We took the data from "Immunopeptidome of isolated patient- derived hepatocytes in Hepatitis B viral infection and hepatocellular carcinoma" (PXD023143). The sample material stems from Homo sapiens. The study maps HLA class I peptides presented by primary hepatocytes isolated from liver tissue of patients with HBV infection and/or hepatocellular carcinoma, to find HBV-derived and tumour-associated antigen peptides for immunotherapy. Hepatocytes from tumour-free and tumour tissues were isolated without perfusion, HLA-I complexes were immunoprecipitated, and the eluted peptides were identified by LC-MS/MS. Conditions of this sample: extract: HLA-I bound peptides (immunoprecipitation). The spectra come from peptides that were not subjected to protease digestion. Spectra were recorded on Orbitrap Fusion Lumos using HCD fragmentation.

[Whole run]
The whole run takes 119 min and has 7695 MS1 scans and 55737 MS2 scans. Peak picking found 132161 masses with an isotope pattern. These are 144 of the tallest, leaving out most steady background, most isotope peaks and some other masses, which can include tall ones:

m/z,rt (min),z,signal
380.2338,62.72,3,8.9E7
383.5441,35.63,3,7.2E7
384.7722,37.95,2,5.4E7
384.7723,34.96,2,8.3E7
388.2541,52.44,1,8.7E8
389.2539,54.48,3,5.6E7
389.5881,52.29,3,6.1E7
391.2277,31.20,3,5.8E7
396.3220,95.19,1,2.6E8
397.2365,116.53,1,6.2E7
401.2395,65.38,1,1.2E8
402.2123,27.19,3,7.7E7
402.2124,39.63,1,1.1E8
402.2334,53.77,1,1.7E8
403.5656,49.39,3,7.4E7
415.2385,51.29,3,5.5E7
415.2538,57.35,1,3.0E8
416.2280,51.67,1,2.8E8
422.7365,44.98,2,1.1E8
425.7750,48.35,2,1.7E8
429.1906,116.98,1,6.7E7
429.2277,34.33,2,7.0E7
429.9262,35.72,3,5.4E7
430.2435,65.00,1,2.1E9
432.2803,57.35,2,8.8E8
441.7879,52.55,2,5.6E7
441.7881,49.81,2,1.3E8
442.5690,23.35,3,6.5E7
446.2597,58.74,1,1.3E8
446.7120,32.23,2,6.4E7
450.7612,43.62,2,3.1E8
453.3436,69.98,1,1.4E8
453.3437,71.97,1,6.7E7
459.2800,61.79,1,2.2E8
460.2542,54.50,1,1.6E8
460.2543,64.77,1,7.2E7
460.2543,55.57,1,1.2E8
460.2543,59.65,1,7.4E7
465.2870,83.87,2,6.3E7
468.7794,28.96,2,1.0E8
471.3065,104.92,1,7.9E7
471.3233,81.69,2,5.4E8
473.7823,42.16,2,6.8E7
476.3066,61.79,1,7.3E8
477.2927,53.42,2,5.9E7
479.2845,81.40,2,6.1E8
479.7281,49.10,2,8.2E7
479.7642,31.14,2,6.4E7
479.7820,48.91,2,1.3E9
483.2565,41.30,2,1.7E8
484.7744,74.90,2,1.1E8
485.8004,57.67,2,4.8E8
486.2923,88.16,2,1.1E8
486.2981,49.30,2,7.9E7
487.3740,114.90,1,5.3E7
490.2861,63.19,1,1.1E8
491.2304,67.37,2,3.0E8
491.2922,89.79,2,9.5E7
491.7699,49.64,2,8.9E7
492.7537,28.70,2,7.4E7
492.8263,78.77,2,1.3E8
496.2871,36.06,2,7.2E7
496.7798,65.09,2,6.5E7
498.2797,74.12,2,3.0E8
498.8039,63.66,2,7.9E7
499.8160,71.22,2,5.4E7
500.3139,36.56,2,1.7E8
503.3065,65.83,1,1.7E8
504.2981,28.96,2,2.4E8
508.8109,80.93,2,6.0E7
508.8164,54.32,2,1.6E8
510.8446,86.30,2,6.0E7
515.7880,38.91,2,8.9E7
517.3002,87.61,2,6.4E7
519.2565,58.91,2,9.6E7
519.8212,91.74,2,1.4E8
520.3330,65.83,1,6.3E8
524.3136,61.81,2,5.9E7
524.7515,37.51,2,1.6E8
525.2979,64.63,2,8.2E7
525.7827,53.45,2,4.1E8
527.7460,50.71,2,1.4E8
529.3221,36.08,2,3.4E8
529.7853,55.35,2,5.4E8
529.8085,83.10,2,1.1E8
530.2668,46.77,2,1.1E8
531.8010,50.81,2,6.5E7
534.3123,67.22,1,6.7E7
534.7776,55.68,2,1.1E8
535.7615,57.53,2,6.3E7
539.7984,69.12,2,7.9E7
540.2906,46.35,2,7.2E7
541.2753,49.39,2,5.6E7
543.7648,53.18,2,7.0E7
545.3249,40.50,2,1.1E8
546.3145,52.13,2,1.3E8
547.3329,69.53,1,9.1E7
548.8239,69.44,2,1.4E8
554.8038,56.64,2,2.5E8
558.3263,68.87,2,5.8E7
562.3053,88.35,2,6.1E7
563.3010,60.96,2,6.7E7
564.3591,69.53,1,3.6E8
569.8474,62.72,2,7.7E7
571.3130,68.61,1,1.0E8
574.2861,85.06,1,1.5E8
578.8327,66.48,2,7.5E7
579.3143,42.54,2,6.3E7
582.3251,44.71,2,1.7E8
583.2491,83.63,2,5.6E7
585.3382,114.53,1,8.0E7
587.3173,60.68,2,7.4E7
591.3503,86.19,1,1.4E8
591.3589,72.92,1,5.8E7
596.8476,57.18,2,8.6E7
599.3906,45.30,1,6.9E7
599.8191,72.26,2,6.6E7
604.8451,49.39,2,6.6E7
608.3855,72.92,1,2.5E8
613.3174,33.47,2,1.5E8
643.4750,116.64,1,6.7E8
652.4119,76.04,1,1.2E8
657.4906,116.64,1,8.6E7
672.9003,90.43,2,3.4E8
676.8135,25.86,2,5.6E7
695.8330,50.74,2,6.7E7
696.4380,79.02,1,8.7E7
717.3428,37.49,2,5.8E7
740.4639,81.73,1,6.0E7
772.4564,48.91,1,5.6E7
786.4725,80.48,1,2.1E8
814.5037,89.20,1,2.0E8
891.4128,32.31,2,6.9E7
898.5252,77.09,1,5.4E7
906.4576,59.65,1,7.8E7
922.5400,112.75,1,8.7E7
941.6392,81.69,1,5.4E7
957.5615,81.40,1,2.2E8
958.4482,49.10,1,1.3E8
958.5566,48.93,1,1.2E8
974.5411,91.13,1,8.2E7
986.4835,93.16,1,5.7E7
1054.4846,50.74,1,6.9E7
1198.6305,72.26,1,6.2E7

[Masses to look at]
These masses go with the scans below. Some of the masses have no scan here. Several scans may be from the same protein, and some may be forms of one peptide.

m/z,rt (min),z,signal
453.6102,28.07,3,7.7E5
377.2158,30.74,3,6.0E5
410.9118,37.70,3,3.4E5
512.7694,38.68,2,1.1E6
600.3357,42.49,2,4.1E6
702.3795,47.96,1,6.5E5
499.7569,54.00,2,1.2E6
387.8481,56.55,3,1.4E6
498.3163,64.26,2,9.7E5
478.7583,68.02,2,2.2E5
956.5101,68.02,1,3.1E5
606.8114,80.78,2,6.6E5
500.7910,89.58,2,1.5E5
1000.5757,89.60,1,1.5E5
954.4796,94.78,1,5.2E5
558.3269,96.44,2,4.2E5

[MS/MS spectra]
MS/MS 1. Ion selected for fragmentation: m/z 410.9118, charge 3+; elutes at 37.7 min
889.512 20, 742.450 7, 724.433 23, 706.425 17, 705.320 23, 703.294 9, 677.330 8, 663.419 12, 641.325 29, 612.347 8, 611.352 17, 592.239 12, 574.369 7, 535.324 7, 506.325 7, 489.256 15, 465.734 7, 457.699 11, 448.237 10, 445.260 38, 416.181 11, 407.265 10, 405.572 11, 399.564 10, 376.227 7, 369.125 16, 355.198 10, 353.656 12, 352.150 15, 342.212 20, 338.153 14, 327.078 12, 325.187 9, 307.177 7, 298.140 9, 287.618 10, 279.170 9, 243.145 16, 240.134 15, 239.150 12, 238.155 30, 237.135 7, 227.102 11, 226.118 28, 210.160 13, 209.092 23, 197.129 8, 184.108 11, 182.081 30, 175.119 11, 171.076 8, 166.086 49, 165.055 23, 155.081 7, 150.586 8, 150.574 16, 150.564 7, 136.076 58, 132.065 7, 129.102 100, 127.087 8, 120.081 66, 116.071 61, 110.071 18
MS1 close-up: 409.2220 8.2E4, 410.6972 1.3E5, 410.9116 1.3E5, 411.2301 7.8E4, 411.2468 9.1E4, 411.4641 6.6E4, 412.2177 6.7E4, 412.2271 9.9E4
ID: NKVPEKQKLF
Match confidence: confident
Source protein: Cytochrome c oxidase subunit 7A2, mitochondrial (COX7A2, P14406) (or a close relative)
Marked peaks:
889.512 20 = y7, 742.450 7 = n/a, 724.433 23 = internal PEKQKL, 706.425 17 = n/a, 705.320 23 = n/a, 703.294 9 = n/a, 677.330 8 = n/a, 663.419 12 = y5, 641.325 29 = n/a, 612.347 8 = n/a, 611.352 17 = internal PEKQK, 592.239 12 = n/a, 574.369 7 = n/a, 535.324 7 = y4, 506.325 7 = n/a, 489.256 15 = n/a, 465.734 7 = n/a, 457.699 11 = n/a, 448.237 10 = n/a, 445.260 38 = y7++, 416.181 11 = n/a, 407.265 10 = y3, 405.572 11 = n/a, 399.564 10 = n/a, 376.227 7 = n/a, 369.125 16 = n/a, 355.198 10 = internal PEK, 353.656 12 = n/a, 352.150 15 = n/a, 342.212 20 = b3, 338.153 14 = n/a, 327.078 12 = n/a, 325.187 9 = b3-NH3, 307.177 7 = n/a, 298.140 9 = n/a, 287.618 10 = n/a, 279.170 9 = y2, 243.145 16 = b2, 240.134 15 = n/a, 239.150 12 = n/a, 238.155 30 = n/a, 237.135 7 = n/a, 227.102 11 = n/a, 226.118 28 = b2-NH3, 210.160 13 = n/a, 209.092 23 = n/a, 197.129 8 = n/a, 184.108 11 = n/a, 182.081 30 = n/a, 175.119 11 = n/a, 171.076 8 = n/a, 166.086 49 = y1, 165.055 23 = n/a, 155.081 7 = n/a, 150.586 8 = n/a, 150.574 16 = n/a, 150.564 7 = n/a, 136.076 58 = n/a, 132.065 7 = n/a, 129.102 100 = n/a, 127.087 8 = n/a, 120.081 66 = immonium F, 116.071 61 = n/a, 110.071 18 = n/a

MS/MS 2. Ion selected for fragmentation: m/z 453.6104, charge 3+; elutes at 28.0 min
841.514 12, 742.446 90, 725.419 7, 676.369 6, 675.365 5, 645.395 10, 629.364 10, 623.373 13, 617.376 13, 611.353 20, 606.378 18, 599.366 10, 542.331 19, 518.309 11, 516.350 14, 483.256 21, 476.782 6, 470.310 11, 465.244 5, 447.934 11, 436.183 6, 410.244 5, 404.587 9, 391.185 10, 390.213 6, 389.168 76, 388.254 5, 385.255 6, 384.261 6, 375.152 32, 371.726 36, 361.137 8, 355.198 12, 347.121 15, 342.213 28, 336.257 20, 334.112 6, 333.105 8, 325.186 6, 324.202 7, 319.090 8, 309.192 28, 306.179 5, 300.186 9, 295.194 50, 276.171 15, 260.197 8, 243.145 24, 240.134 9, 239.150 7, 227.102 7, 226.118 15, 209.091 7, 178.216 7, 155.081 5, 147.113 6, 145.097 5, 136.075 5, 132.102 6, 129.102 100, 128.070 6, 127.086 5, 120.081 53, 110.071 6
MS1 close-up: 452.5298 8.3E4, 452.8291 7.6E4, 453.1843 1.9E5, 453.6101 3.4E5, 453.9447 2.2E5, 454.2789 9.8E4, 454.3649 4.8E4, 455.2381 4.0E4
ID: FKNKVPEKQKL
Match confidence: confident
Source protein: Cytochrome c oxidase subunit 7A2, mitochondrial (COX7A2, P14406) (or a close relative)
Marked peaks:
841.514 12 = y7, 742.446 90 = y6, 725.419 7 = y6-NH3, 676.369 6 = n/a, 675.365 5 = n/a, 645.395 10 = y5, 629.364 10 = n/a, 623.373 13 = n/a, 617.376 13 = b5, 611.353 20 = internal PEKQK, 606.378 18 = y10++, 599.366 10 = b5-H2O, 542.331 19 = y9++, 518.309 11 = b4, 516.350 14 = y4, 483.256 21 = internal PEKQ, 476.782 6 = n/a, 470.310 11 = internal KNKV, 465.244 5 = n/a, 447.934 11 = p-NH3+++, 436.183 6 = n/a, 410.244 5 = n/a, 404.587 9 = y10+++, 391.185 10 = n/a, 390.213 6 = b3, 389.168 76 = n/a, 388.254 5 = y3, 385.255 6 = internal KQK, 384.261 6 = n/a, 375.152 32 = n/a, 371.726 36 = y6++, 361.137 8 = n/a, 355.198 12 = internal PEK, 347.121 15 = n/a, 342.213 28 = internal NKV, 336.257 20 = n/a, 334.112 6 = n/a, 333.105 8 = n/a, 325.186 6 = n/a, 324.202 7 = n/a, 319.090 8 = n/a, 309.192 28 = b5++, 306.179 5 = n/a, 300.186 9 = b5-H2O++, 295.194 50 = n/a, 276.171 15 = b2, 260.197 8 = y2, 243.145 24 = n/a, 240.134 9 = n/a, 239.150 7 = n/a, 227.102 7 = n/a, 226.118 15 = n/a, 209.091 7 = n/a, 178.216 7 = n/a, 155.081 5 = n/a, 147.113 6 = n/a, 145.097 5 = n/a, 136.075 5 = n/a, 132.102 6 = y1, 129.102 100 = n/a, 128.070 6 = n/a, 127.086 5 = n/a, 120.081 53 = immonium F, 110.071 6 = n/a

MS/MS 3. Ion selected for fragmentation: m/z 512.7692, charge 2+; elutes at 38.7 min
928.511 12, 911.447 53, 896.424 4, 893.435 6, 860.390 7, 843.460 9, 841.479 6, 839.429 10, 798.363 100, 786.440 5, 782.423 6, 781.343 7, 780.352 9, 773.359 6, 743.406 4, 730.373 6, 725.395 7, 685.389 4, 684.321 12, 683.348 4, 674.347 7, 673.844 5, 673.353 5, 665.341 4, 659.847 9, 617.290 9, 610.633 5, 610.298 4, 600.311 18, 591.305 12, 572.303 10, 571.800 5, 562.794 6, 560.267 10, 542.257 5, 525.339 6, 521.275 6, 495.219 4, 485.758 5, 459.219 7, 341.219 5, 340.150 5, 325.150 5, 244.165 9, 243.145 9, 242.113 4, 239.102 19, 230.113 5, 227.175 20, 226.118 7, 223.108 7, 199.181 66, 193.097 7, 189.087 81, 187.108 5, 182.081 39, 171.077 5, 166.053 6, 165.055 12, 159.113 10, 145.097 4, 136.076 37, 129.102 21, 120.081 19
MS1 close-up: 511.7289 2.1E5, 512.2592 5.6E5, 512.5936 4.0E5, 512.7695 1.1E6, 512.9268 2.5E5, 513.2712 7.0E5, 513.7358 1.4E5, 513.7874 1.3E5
ID: ILNKSETGY
Match confidence: confident
Source protein: Ubiquitin carboxyl-terminal hydrolase 47 (USP47, Q96K76)
Marked peaks:
928.511 12 = n/a, 911.447 53 = y8, 896.424 4 = n/a, 893.435 6 = y8-H2O, 860.390 7 = n/a, 843.460 9 = b8, 841.479 6 = n/a, 839.429 10 = n/a, 798.363 100 = y7, 786.440 5 = b7, 782.423 6 = n/a, 781.343 7 = y7-NH3, 780.352 9 = y7-H2O, 773.359 6 = n/a, 743.406 4 = n/a, 730.373 6 = n/a, 725.395 7 = n/a, 685.389 4 = b6, 684.321 12 = y6, 683.348 4 = n/a, 674.347 7 = n/a, 673.844 5 = n/a, 673.353 5 = n/a, 665.341 4 = n/a, 659.847 9 = n/a, 617.290 9 = n/a, 610.633 5 = n/a, 610.298 4 = n/a, 600.311 18 = n/a, 591.305 12 = n/a, 572.303 10 = n/a, 571.800 5 = n/a, 562.794 6 = n/a, 560.267 10 = n/a, 542.257 5 = n/a, 525.339 6 = n/a, 521.275 6 = n/a, 495.219 4 = n/a, 485.758 5 = n/a, 459.219 7 = internal NKSE, 341.219 5 = b3, 340.150 5 = y3, 325.150 5 = n/a, 244.165 9 = n/a, 243.145 9 = internal NK, 242.113 4 = n/a, 239.102 19 = y2, 230.113 5 = n/a, 227.175 20 = b2, 226.118 7 = n/a, 223.108 7 = n/a, 199.181 66 = a2, 193.097 7 = n/a, 189.087 81 = n/a, 187.108 5 = n/a, 182.081 39 = y1, 171.077 5 = n/a, 166.053 6 = n/a, 165.055 12 = n/a, 159.113 10 = n/a, 145.097 4 = n/a, 136.076 37 = immonium Y, 129.102 21 = n/a, 120.081 19 = n/a

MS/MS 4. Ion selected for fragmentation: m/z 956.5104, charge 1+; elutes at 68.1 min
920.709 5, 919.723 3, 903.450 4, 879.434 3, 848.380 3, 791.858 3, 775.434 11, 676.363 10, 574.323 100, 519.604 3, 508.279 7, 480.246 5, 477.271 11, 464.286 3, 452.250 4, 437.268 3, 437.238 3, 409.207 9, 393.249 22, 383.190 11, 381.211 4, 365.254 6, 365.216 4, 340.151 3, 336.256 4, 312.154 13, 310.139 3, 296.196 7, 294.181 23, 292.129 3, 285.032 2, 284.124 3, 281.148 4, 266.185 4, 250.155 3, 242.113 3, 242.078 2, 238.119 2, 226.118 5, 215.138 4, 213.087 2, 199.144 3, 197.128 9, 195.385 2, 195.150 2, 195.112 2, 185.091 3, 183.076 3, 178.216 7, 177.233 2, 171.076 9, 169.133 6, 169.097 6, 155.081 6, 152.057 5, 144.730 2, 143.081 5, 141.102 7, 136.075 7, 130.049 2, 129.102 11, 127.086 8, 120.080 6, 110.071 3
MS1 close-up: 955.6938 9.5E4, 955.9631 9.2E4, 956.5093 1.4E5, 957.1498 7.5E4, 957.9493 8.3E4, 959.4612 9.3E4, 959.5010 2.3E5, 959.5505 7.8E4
ID: APVDPPVVY
Match confidence: confident
Source protein: Polyhomeotic-like protein 3 (PHC3, Q8NDX5)
Marked peaks:
920.709 5 = n/a, 919.723 3 = n/a, 903.450 4 = n/a, 879.434 3 = n/a, 848.380 3 = n/a, 791.858 3 = n/a, 775.434 11 = b8, 676.363 10 = b7, 574.323 100 = y5, 519.604 3 = n/a, 508.279 7 = n/a, 480.246 5 = b5, 477.271 11 = y4, 464.286 3 = n/a, 452.250 4 = a5, 437.268 3 = n/a, 437.238 3 = n/a, 409.207 9 = internal PVDP, 393.249 22 = internal PPVV, 383.190 11 = b4, 381.211 4 = n/a, 365.254 6 = n/a, 365.216 4 = n/a, 340.151 3 = n/a, 336.256 4 = n/a, 312.154 13 = internal PVD, 310.139 3 = internal DPP, 296.196 7 = internal PVV, 294.181 23 = internal PPV, 292.129 3 = n/a, 285.032 2 = n/a, 284.124 3 = n/a, 281.148 4 = y2, 266.185 4 = n/a, 250.155 3 = n/a, 242.113 3 = n/a, 242.078 2 = n/a, 238.119 2 = n/a, 226.118 5 = n/a, 215.138 4 = n/a, 213.087 2 = n/a, 199.144 3 = n/a, 197.128 9 = n/a, 195.385 2 = n/a, 195.150 2 = n/a, 195.112 2 = n/a, 185.091 3 = n/a, 183.076 3 = n/a, 178.216 7 = n/a, 177.233 2 = n/a, 171.076 9 = n/a, 169.133 6 = n/a, 169.097 6 = b2, 155.081 6 = n/a, 152.057 5 = n/a, 144.730 2 = n/a, 143.081 5 = n/a, 141.102 7 = a2, 136.075 7 = immonium Y, 130.049 2 = n/a, 129.102 11 = n/a, 127.086 8 = n/a, 120.080 6 = n/a, 110.071 3 = n/a

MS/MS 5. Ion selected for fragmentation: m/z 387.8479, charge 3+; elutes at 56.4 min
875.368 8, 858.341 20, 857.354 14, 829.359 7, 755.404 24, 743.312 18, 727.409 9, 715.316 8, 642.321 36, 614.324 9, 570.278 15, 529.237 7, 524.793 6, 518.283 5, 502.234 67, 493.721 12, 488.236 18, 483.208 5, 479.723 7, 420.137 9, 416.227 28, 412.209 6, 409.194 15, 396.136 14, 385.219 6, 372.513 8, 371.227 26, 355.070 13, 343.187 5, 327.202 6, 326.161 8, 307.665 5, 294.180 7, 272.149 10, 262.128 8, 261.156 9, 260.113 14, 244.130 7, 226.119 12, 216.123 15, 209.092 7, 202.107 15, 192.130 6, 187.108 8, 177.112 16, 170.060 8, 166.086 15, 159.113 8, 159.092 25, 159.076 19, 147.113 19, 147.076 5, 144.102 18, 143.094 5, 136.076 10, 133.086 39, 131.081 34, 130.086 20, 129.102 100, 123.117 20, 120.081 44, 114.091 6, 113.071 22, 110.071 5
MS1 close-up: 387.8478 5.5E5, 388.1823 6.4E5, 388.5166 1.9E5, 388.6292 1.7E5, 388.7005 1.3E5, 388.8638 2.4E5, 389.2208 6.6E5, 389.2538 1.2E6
ID: unassigned

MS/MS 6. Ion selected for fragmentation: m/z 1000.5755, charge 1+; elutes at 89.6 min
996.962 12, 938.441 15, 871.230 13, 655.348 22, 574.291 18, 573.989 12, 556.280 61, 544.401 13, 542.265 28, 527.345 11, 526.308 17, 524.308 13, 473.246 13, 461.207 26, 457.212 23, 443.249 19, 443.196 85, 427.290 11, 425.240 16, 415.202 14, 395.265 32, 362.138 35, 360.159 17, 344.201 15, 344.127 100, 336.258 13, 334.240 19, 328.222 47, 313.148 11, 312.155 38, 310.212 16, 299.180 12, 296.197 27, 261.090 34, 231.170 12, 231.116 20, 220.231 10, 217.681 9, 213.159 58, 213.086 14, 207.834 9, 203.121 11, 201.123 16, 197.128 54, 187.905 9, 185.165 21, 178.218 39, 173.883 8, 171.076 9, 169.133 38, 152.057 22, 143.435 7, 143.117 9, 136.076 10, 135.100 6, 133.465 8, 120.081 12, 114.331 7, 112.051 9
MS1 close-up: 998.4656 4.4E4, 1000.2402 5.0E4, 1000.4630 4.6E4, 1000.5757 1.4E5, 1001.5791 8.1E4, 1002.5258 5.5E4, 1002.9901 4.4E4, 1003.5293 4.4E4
ID: IVMETVPVL
Match confidence: confident
Source protein: NF-kappa-B essential modulator (IKBKG, Q9Y6K9)
Marked peaks:
996.962 12 = n/a, 938.441 15 = n/a, 871.230 13 = n/a, 655.348 22 = b6-H2O, 574.291 18 = b5, 573.989 12 = n/a, 556.280 61 = b5-H2O, 544.401 13 = n/a, 542.265 28 = n/a, 527.345 11 = n/a, 526.308 17 = n/a, 524.308 13 = n/a, 473.246 13 = b4, 461.207 26 = internal VMET, 457.212 23 = n/a, 443.249 19 = n/a, 443.196 85 = n/a, 427.290 11 = y4, 425.240 16 = n/a, 415.202 14 = n/a, 395.265 32 = n/a, 362.138 35 = internal MET, 360.159 17 = internal VME, 344.201 15 = b3, 344.127 100 = internal MET-H2O, 336.258 13 = n/a, 334.240 19 = n/a, 328.222 47 = y3, 313.148 11 = n/a, 312.155 38 = n/a, 310.212 16 = y3-H2O, 299.180 12 = n/a, 296.197 27 = internal VPV, 261.090 34 = n/a, 231.170 12 = y2, 231.116 20 = n/a, 220.231 10 = n/a, 217.681 9 = n/a, 213.159 58 = b2, 213.086 14 = n/a, 207.834 9 = n/a, 203.121 11 = n/a, 201.123 16 = n/a, 197.128 54 = n/a, 187.905 9 = n/a, 185.165 21 = a2, 178.218 39 = n/a, 173.883 8 = n/a, 171.076 9 = n/a, 169.133 38 = n/a, 152.057 22 = n/a, 143.435 7 = n/a, 143.117 9 = n/a, 136.076 10 = n/a, 135.100 6 = n/a, 133.465 8 = n/a, 120.081 12 = n/a, 114.331 7 = n/a, 112.051 9 = n/a

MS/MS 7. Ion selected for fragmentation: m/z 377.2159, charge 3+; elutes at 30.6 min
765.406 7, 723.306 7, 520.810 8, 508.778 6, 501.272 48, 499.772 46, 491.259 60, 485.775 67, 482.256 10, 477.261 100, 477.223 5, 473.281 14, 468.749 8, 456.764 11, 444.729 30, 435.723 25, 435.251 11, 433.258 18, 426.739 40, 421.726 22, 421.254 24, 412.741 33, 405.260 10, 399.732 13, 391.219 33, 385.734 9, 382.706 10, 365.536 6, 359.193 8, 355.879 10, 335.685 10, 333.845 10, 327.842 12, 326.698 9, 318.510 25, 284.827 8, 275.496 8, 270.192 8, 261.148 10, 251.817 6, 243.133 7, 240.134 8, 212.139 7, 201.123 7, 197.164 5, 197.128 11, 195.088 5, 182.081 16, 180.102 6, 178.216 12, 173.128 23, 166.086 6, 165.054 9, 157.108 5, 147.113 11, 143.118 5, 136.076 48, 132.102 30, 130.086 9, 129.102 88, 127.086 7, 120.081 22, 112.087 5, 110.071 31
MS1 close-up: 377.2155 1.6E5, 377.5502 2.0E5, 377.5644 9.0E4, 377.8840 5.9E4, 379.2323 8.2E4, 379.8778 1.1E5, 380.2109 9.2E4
ID: KLRDREAEL
Match confidence: probable
Source protein: Leucine zipper putative tumor suppressor 2 (LZTS2, Q9BRK4)
Marked peaks:
765.406 7 = n/a, 723.306 7 = n/a, 520.810 8 = n/a, 508.778 6 = n/a, 501.272 48 = y8++, 499.772 46 = b8++, 491.259 60 = b8-NH3++, 485.775 67 = n/a, 482.256 10 = n/a, 477.261 100 = n/a, 477.223 5 = n/a, 473.281 14 = n/a, 468.749 8 = n/a, 456.764 11 = n/a, 444.729 30 = y7++, 435.723 25 = y7-H2O++, 435.251 11 = b7++, 433.258 18 = n/a, 426.739 40 = b7-NH3++, 421.726 22 = n/a, 421.254 24 = n/a, 412.741 33 = n/a, 405.260 10 = n/a, 399.732 13 = b6++, 391.219 33 = b6-NH3++, 385.734 9 = n/a, 382.706 10 = n/a, 365.536 6 = n/a, 359.193 8 = n/a, 355.879 10 = n/a, 335.685 10 = n/a, 333.845 10 = n/a, 327.842 12 = n/a, 326.698 9 = b5-NH3++, 318.510 25 = n/a, 284.827 8 = n/a, 275.496 8 = n/a, 270.192 8 = n/a, 261.148 10 = y2, 251.817 6 = n/a, 243.133 7 = y2-H2O, 240.134 8 = n/a, 212.139 7 = n/a, 201.123 7 = n/a, 197.164 5 = n/a, 197.128 11 = n/a, 195.088 5 = n/a, 182.081 16 = n/a, 180.102 6 = n/a, 178.216 12 = n/a, 173.128 23 = n/a, 166.086 6 = n/a, 165.054 9 = n/a, 157.108 5 = n/a, 147.113 11 = n/a, 143.118 5 = n/a, 136.076 48 = n/a, 132.102 30 = y1, 130.086 9 = n/a, 129.102 88 = n/a, 127.086 7 = n/a, 120.081 22 = n/a, 112.087 5 = immonium R-NH3, 110.071 31 = n/a

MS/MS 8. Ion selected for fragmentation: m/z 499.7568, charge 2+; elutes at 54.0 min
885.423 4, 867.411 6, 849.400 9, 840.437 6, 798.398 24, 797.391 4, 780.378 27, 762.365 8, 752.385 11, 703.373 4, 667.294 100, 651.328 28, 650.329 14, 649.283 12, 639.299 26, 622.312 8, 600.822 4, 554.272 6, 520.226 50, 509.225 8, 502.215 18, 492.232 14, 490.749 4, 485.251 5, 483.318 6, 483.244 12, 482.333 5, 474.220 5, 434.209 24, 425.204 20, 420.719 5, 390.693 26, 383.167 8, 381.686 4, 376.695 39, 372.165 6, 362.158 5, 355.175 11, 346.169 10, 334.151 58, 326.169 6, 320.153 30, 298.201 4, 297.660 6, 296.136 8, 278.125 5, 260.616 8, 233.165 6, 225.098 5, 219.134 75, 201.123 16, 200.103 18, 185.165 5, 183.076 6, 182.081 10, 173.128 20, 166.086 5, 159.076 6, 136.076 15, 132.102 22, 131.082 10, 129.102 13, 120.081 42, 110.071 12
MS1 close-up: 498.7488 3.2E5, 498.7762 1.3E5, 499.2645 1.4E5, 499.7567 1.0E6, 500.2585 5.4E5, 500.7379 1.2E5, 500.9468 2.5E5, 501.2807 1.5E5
ID: SAHSHFISL
Match confidence: confident
Source protein: AT-rich interactive domain-containing protein 2 (ARID2, Q68CP9)
Marked peaks:
885.423 4 = n/a, 867.411 6 = b8, 849.400 9 = b8-H2O, 840.437 6 = y7, 798.398 24 = n/a, 797.391 4 = n/a, 780.378 27 = b7, 762.365 8 = b7-H2O, 752.385 11 = a7, 703.373 4 = y6, 667.294 100 = b6, 651.328 28 = n/a, 650.329 14 = n/a, 649.283 12 = b6-H2O, 639.299 26 = a6, 622.312 8 = n/a, 600.822 4 = n/a, 554.272 6 = n/a, 520.226 50 = b5, 509.225 8 = internal HSHF, 502.215 18 = b5-H2O, 492.232 14 = a5, 490.749 4 = p-H2O++, 485.251 5 = internal SHFI, 483.318 6 = n/a, 483.244 12 = n/a, 482.333 5 = n/a, 474.220 5 = n/a, 434.209 24 = b8++, 425.204 20 = b8-H2O++, 420.719 5 = y7++, 390.693 26 = b7++, 383.167 8 = b4, 381.686 4 = b7-H2O++, 376.695 39 = n/a, 372.165 6 = internal SHF, 362.158 5 = internal HSH, 355.175 11 = a4, 346.169 10 = n/a, 334.151 58 = b6++, 326.169 6 = n/a, 320.153 30 = n/a, 298.201 4 = n/a, 297.660 6 = n/a, 296.136 8 = b3, 278.125 5 = b3-H2O, 260.616 8 = b5++, 233.165 6 = n/a, 225.098 5 = internal HS, 219.134 75 = y2, 201.123 16 = y2-H2O, 200.103 18 = n/a, 185.165 5 = n/a, 183.076 6 = n/a, 182.081 10 = n/a, 173.128 20 = n/a, 166.086 5 = n/a, 159.076 6 = b2, 136.076 15 = n/a, 132.102 22 = y1, 131.082 10 = a2, 129.102 13 = n/a, 120.081 42 = immonium F, 110.071 12 = immonium H

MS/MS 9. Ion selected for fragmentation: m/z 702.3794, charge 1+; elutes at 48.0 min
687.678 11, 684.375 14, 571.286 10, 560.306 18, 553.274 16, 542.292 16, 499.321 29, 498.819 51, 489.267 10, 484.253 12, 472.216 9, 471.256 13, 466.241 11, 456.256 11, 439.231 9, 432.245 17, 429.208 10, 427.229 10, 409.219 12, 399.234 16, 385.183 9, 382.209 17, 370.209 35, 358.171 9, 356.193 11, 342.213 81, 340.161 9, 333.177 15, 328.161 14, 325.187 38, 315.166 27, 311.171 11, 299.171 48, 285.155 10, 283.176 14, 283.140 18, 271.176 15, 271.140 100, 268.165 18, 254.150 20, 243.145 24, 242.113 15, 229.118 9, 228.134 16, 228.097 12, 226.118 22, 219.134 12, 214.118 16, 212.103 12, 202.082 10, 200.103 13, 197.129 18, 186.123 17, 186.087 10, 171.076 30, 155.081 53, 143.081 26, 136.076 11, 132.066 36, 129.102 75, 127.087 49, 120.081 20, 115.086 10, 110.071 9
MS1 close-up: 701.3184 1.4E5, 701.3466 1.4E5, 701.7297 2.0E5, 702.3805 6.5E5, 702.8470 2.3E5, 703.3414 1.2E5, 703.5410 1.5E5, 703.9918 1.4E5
ID: AAAGVGGSL
Match confidence: confident
Source protein: Leucine zipper putative tumor suppressor 2 (LZTS2, Q9BRK4)
Marked peaks:
687.678 11 = n/a, 684.375 14 = n/a, 571.286 10 = b8, 560.306 18 = y7, 553.274 16 = b8-H2O, 542.292 16 = y7-H2O, 499.321 29 = n/a, 498.819 51 = n/a, 489.267 10 = y6, 484.253 12 = b7, 472.216 9 = n/a, 471.256 13 = y6-H2O, 466.241 11 = b7-H2O, 456.256 11 = a7, 439.231 9 = n/a, 432.245 17 = y5, 429.208 10 = n/a, 427.229 10 = b6, 409.219 12 = b6-H2O, 399.234 16 = a6, 385.183 9 = n/a, 382.209 17 = n/a, 370.209 35 = b5, 358.171 9 = n/a, 356.193 11 = n/a, 342.213 81 = a5, 340.161 9 = n/a, 333.177 15 = y4, 328.161 14 = n/a, 325.187 38 = n/a, 315.166 27 = y4-H2O, 311.171 11 = n/a, 299.171 48 = internal AAGV, 285.155 10 = internal AGVG, 283.176 14 = n/a, 283.140 18 = n/a, 271.176 15 = n/a, 271.140 100 = b4, 268.165 18 = n/a, 254.150 20 = n/a, 243.145 24 = a4, 242.113 15 = n/a, 229.118 9 = n/a, 228.134 16 = internal AGV, 228.097 12 = n/a, 226.118 22 = n/a, 219.134 12 = y2, 214.118 16 = b3, 212.103 12 = n/a, 202.082 10 = internal GGS, 200.103 13 = internal AAG, 197.129 18 = n/a, 186.123 17 = a3, 186.087 10 = n/a, 171.076 30 = n/a, 155.081 53 = n/a, 143.081 26 = b2, 136.076 11 = n/a, 132.066 36 = n/a, 129.102 75 = n/a, 127.087 49 = n/a, 120.081 20 = n/a, 115.086 10 = a2, 110.071 9 = n/a

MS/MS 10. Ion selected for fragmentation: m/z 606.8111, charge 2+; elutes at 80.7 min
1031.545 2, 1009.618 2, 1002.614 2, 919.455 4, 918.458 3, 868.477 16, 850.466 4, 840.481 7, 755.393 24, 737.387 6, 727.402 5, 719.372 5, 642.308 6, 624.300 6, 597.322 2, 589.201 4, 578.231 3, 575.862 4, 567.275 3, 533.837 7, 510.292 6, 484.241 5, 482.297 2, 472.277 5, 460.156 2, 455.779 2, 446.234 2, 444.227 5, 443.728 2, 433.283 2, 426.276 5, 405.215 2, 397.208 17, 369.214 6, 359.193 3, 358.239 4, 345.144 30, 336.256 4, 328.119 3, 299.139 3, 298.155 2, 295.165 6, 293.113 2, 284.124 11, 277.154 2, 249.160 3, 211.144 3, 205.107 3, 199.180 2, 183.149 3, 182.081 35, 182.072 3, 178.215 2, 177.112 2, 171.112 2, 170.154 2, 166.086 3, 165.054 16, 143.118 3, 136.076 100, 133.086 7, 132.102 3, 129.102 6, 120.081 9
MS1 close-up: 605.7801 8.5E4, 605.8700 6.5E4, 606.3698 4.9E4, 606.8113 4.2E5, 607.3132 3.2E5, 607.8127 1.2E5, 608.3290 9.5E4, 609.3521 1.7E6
ID: LPADISTGIYY
Match confidence: confident
Source protein: Riboflavin kinase (RFK, Q969G6)
Marked peaks:
1031.545 2 = b10, 1009.618 2 = n/a, 1002.614 2 = n/a, 919.455 4 = n/a, 918.458 3 = n/a, 868.477 16 = b9, 850.466 4 = b9-H2O, 840.481 7 = a9, 755.393 24 = b8, 737.387 6 = b8-H2O, 727.402 5 = a8, 719.372 5 = n/a, 642.308 6 = n/a, 624.300 6 = n/a, 597.322 2 = b6, 589.201 4 = n/a, 578.231 3 = n/a, 575.862 4 = n/a, 567.275 3 = n/a, 533.837 7 = n/a, 510.292 6 = b5, 484.241 5 = internal PADIS, 482.297 2 = a5, 472.277 5 = n/a, 460.156 2 = n/a, 455.779 2 = n/a, 446.234 2 = n/a, 444.227 5 = n/a, 443.728 2 = n/a, 433.283 2 = n/a, 426.276 5 = n/a, 405.215 2 = n/a, 397.208 17 = b4, 369.214 6 = a4, 359.193 3 = internal ISTG, 358.239 4 = n/a, 345.144 30 = y2, 336.256 4 = n/a, 328.119 3 = n/a, 299.139 3 = n/a, 298.155 2 = n/a, 295.165 6 = n/a, 293.113 2 = n/a, 284.124 11 = internal PAD, 277.154 2 = internal IY, 249.160 3 = internal IY-CO, 211.144 3 = b2, 205.107 3 = n/a, 199.180 2 = n/a, 183.149 3 = a2, 182.081 35 = y1, 182.072 3 = n/a, 178.215 2 = n/a, 177.112 2 = n/a, 171.112 2 = internal GI, 170.154 2 = n/a, 166.086 3 = n/a, 165.054 16 = n/a, 143.118 3 = internal GI-CO, 136.076 100 = immonium Y, 133.086 7 = n/a, 132.102 3 = n/a, 129.102 6 = n/a, 120.081 9 = n/a

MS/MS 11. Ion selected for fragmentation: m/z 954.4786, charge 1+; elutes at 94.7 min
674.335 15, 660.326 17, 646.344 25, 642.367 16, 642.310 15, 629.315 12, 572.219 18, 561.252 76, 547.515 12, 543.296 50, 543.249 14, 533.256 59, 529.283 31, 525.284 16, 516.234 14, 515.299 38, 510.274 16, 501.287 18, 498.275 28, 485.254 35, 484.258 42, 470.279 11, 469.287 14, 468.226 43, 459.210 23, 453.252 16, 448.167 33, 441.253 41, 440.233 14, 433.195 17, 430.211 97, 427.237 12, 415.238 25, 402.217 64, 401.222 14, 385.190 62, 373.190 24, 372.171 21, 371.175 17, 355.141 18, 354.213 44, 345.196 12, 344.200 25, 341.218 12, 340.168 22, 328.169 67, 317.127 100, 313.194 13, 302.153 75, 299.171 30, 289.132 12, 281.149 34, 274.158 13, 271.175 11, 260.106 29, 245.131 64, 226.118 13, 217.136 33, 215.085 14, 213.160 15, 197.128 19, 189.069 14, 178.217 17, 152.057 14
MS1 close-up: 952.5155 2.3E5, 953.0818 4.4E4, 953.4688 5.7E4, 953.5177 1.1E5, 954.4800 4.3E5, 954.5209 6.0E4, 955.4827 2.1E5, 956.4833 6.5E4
ID: GAMGIMLVY
Match confidence: confident
Source protein: Ras-related protein Rab-8A (RAB8A, P61006) (or a close relative)
Marked peaks:
674.335 15 = b7, 660.326 17 = n/a, 646.344 25 = a7, 642.367 16 = n/a, 642.310 15 = n/a, 629.315 12 = n/a, 572.219 18 = n/a, 561.252 76 = b6, 547.515 12 = n/a, 543.296 50 = n/a, 543.249 14 = n/a, 533.256 59 = a6, 529.283 31 = n/a, 525.284 16 = n/a, 516.234 14 = n/a, 515.299 38 = n/a, 510.274 16 = n/a, 501.287 18 = n/a, 498.275 28 = n/a, 485.254 35 = n/a, 484.258 42 = n/a, 470.279 11 = n/a, 469.287 14 = n/a, 468.226 43 = n/a, 459.210 23 = n/a, 453.252 16 = n/a, 448.167 33 = n/a, 441.253 41 = n/a, 440.233 14 = n/a, 433.195 17 = internal MGIM, 430.211 97 = b5, 427.237 12 = n/a, 415.238 25 = internal GIML, 402.217 64 = a5, 401.222 14 = n/a, 385.190 62 = n/a, 373.190 24 = internal AMGI, 372.171 21 = n/a, 371.175 17 = n/a, 355.141 18 = n/a, 354.213 44 = n/a, 345.196 12 = n/a, 344.200 25 = internal MLV, 341.218 12 = n/a, 340.168 22 = n/a, 328.169 67 = n/a, 317.127 100 = b4, 313.194 13 = n/a, 302.153 75 = internal MGI, 299.171 30 = n/a, 289.132 12 = a4, 281.149 34 = y2, 274.158 13 = n/a, 271.175 11 = n/a, 260.106 29 = b3, 245.131 64 = n/a, 226.118 13 = n/a, 217.136 33 = n/a, 215.085 14 = n/a, 213.160 15 = n/a, 197.128 19 = n/a, 189.069 14 = n/a, 178.217 17 = n/a, 152.057 14 = n/a

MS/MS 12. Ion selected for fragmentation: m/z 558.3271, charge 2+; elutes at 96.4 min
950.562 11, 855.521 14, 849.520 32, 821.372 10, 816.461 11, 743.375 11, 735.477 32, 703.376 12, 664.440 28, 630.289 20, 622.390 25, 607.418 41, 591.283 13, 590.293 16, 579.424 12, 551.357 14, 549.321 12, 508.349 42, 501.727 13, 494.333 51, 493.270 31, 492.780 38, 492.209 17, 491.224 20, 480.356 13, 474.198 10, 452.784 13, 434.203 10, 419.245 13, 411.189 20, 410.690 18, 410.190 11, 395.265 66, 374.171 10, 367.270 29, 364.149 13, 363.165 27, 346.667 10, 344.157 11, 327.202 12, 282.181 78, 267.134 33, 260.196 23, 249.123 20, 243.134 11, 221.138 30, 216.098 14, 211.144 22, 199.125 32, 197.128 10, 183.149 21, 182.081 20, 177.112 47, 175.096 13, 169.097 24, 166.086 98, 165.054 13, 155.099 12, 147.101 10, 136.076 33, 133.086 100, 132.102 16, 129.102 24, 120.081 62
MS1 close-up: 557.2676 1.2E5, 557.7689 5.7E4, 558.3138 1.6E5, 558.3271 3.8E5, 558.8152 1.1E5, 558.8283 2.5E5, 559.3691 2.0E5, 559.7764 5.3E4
ID: LPALLVGANTF
Match confidence: confident
Source protein: GPI ethanolamine phosphate transferase 3, catalytic subunit (PIGO, Q8TEQ8)
Marked peaks:
950.562 11 = b10, 855.521 14 = n/a, 849.520 32 = b9, 821.372 10 = n/a, 816.461 11 = y8-H2O, 743.375 11 = n/a, 735.477 32 = b8, 703.376 12 = y7-H2O, 664.440 28 = b7, 630.289 20 = n/a, 622.390 25 = n/a, 607.418 41 = b6, 591.283 13 = n/a, 590.293 16 = y6-H2O, 579.424 12 = a6, 551.357 14 = internal PALLVG, 549.321 12 = p-H2O++, 508.349 42 = b5, 501.727 13 = n/a, 494.333 51 = internal PALLV, 493.270 31 = n/a, 492.780 38 = n/a, 492.209 17 = y5-NH3, 491.224 20 = y5-H2O, 480.356 13 = a5, 474.198 10 = n/a, 452.784 13 = n/a, 434.203 10 = y4-H2O, 419.245 13 = n/a, 411.189 20 = n/a, 410.690 18 = n/a, 410.190 11 = n/a, 395.265 66 = b4, 374.171 10 = n/a, 367.270 29 = a4, 364.149 13 = y3-NH3, 363.165 27 = y3-H2O, 346.667 10 = n/a, 344.157 11 = internal GANT, 327.202 12 = n/a, 282.181 78 = b3, 267.134 33 = y2, 260.196 23 = n/a, 249.123 20 = y2-H2O, 243.134 11 = n/a, 221.138 30 = n/a, 216.098 14 = internal NT, 211.144 22 = b2, 199.125 32 = n/a, 197.128 10 = n/a, 183.149 21 = a2, 182.081 20 = n/a, 177.112 47 = n/a, 175.096 13 = n/a, 169.097 24 = internal PA, 166.086 98 = y1, 165.054 13 = n/a, 155.099 12 = n/a, 147.101 10 = n/a, 136.076 33 = n/a, 133.086 100 = n/a, 132.102 16 = n/a, 129.102 24 = n/a, 120.081 62 = immonium F

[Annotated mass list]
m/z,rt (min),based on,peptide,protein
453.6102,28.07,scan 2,FKNKVPEKQKL,COX7A2 (or a close relative)
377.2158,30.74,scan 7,KLRDREAEL,LZTS2
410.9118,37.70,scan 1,NKVPEKQKLF,COX7A2 (or a close relative)
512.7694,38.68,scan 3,ILNKSETGY,USP47
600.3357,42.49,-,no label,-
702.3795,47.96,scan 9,AAAGVGGSL,LZTS2
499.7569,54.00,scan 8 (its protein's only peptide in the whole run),SAHSHFISL,ARID2 (rests on one peptide)
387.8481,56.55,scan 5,no label,-
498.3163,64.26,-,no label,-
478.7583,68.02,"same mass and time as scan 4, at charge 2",APVDPPVVY,PHC3
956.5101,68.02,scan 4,APVDPPVVY,PHC3
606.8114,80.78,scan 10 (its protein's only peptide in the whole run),LPADISTGIYY,RFK (rests on one peptide)
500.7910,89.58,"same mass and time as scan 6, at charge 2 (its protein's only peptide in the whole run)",IVMETVPVL,IKBKG (rests on one peptide)
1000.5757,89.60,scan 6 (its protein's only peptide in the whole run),IVMETVPVL,IKBKG (rests on one peptide)
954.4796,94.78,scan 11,GAMGIMLVY,RAB8A (or a close relative)
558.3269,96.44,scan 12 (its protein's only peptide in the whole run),LPALLVGANTF,PIGO (rests on one peptide)

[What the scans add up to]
- Scans 1 and 2: 2 peptides of Cytochrome c oxidase subunit 7A2, mitochondrial (COX7A2, P14406). These scans cover residues 24-35 of its 83 residues. Each could also come from a close relative.
- Scans 7 and 9: 2 peptides of Leucine zipper putative tumor suppressor 2 (LZTS2, Q9BRK4). These scans cover residues 332-340 and 563-571 of its 669 residues.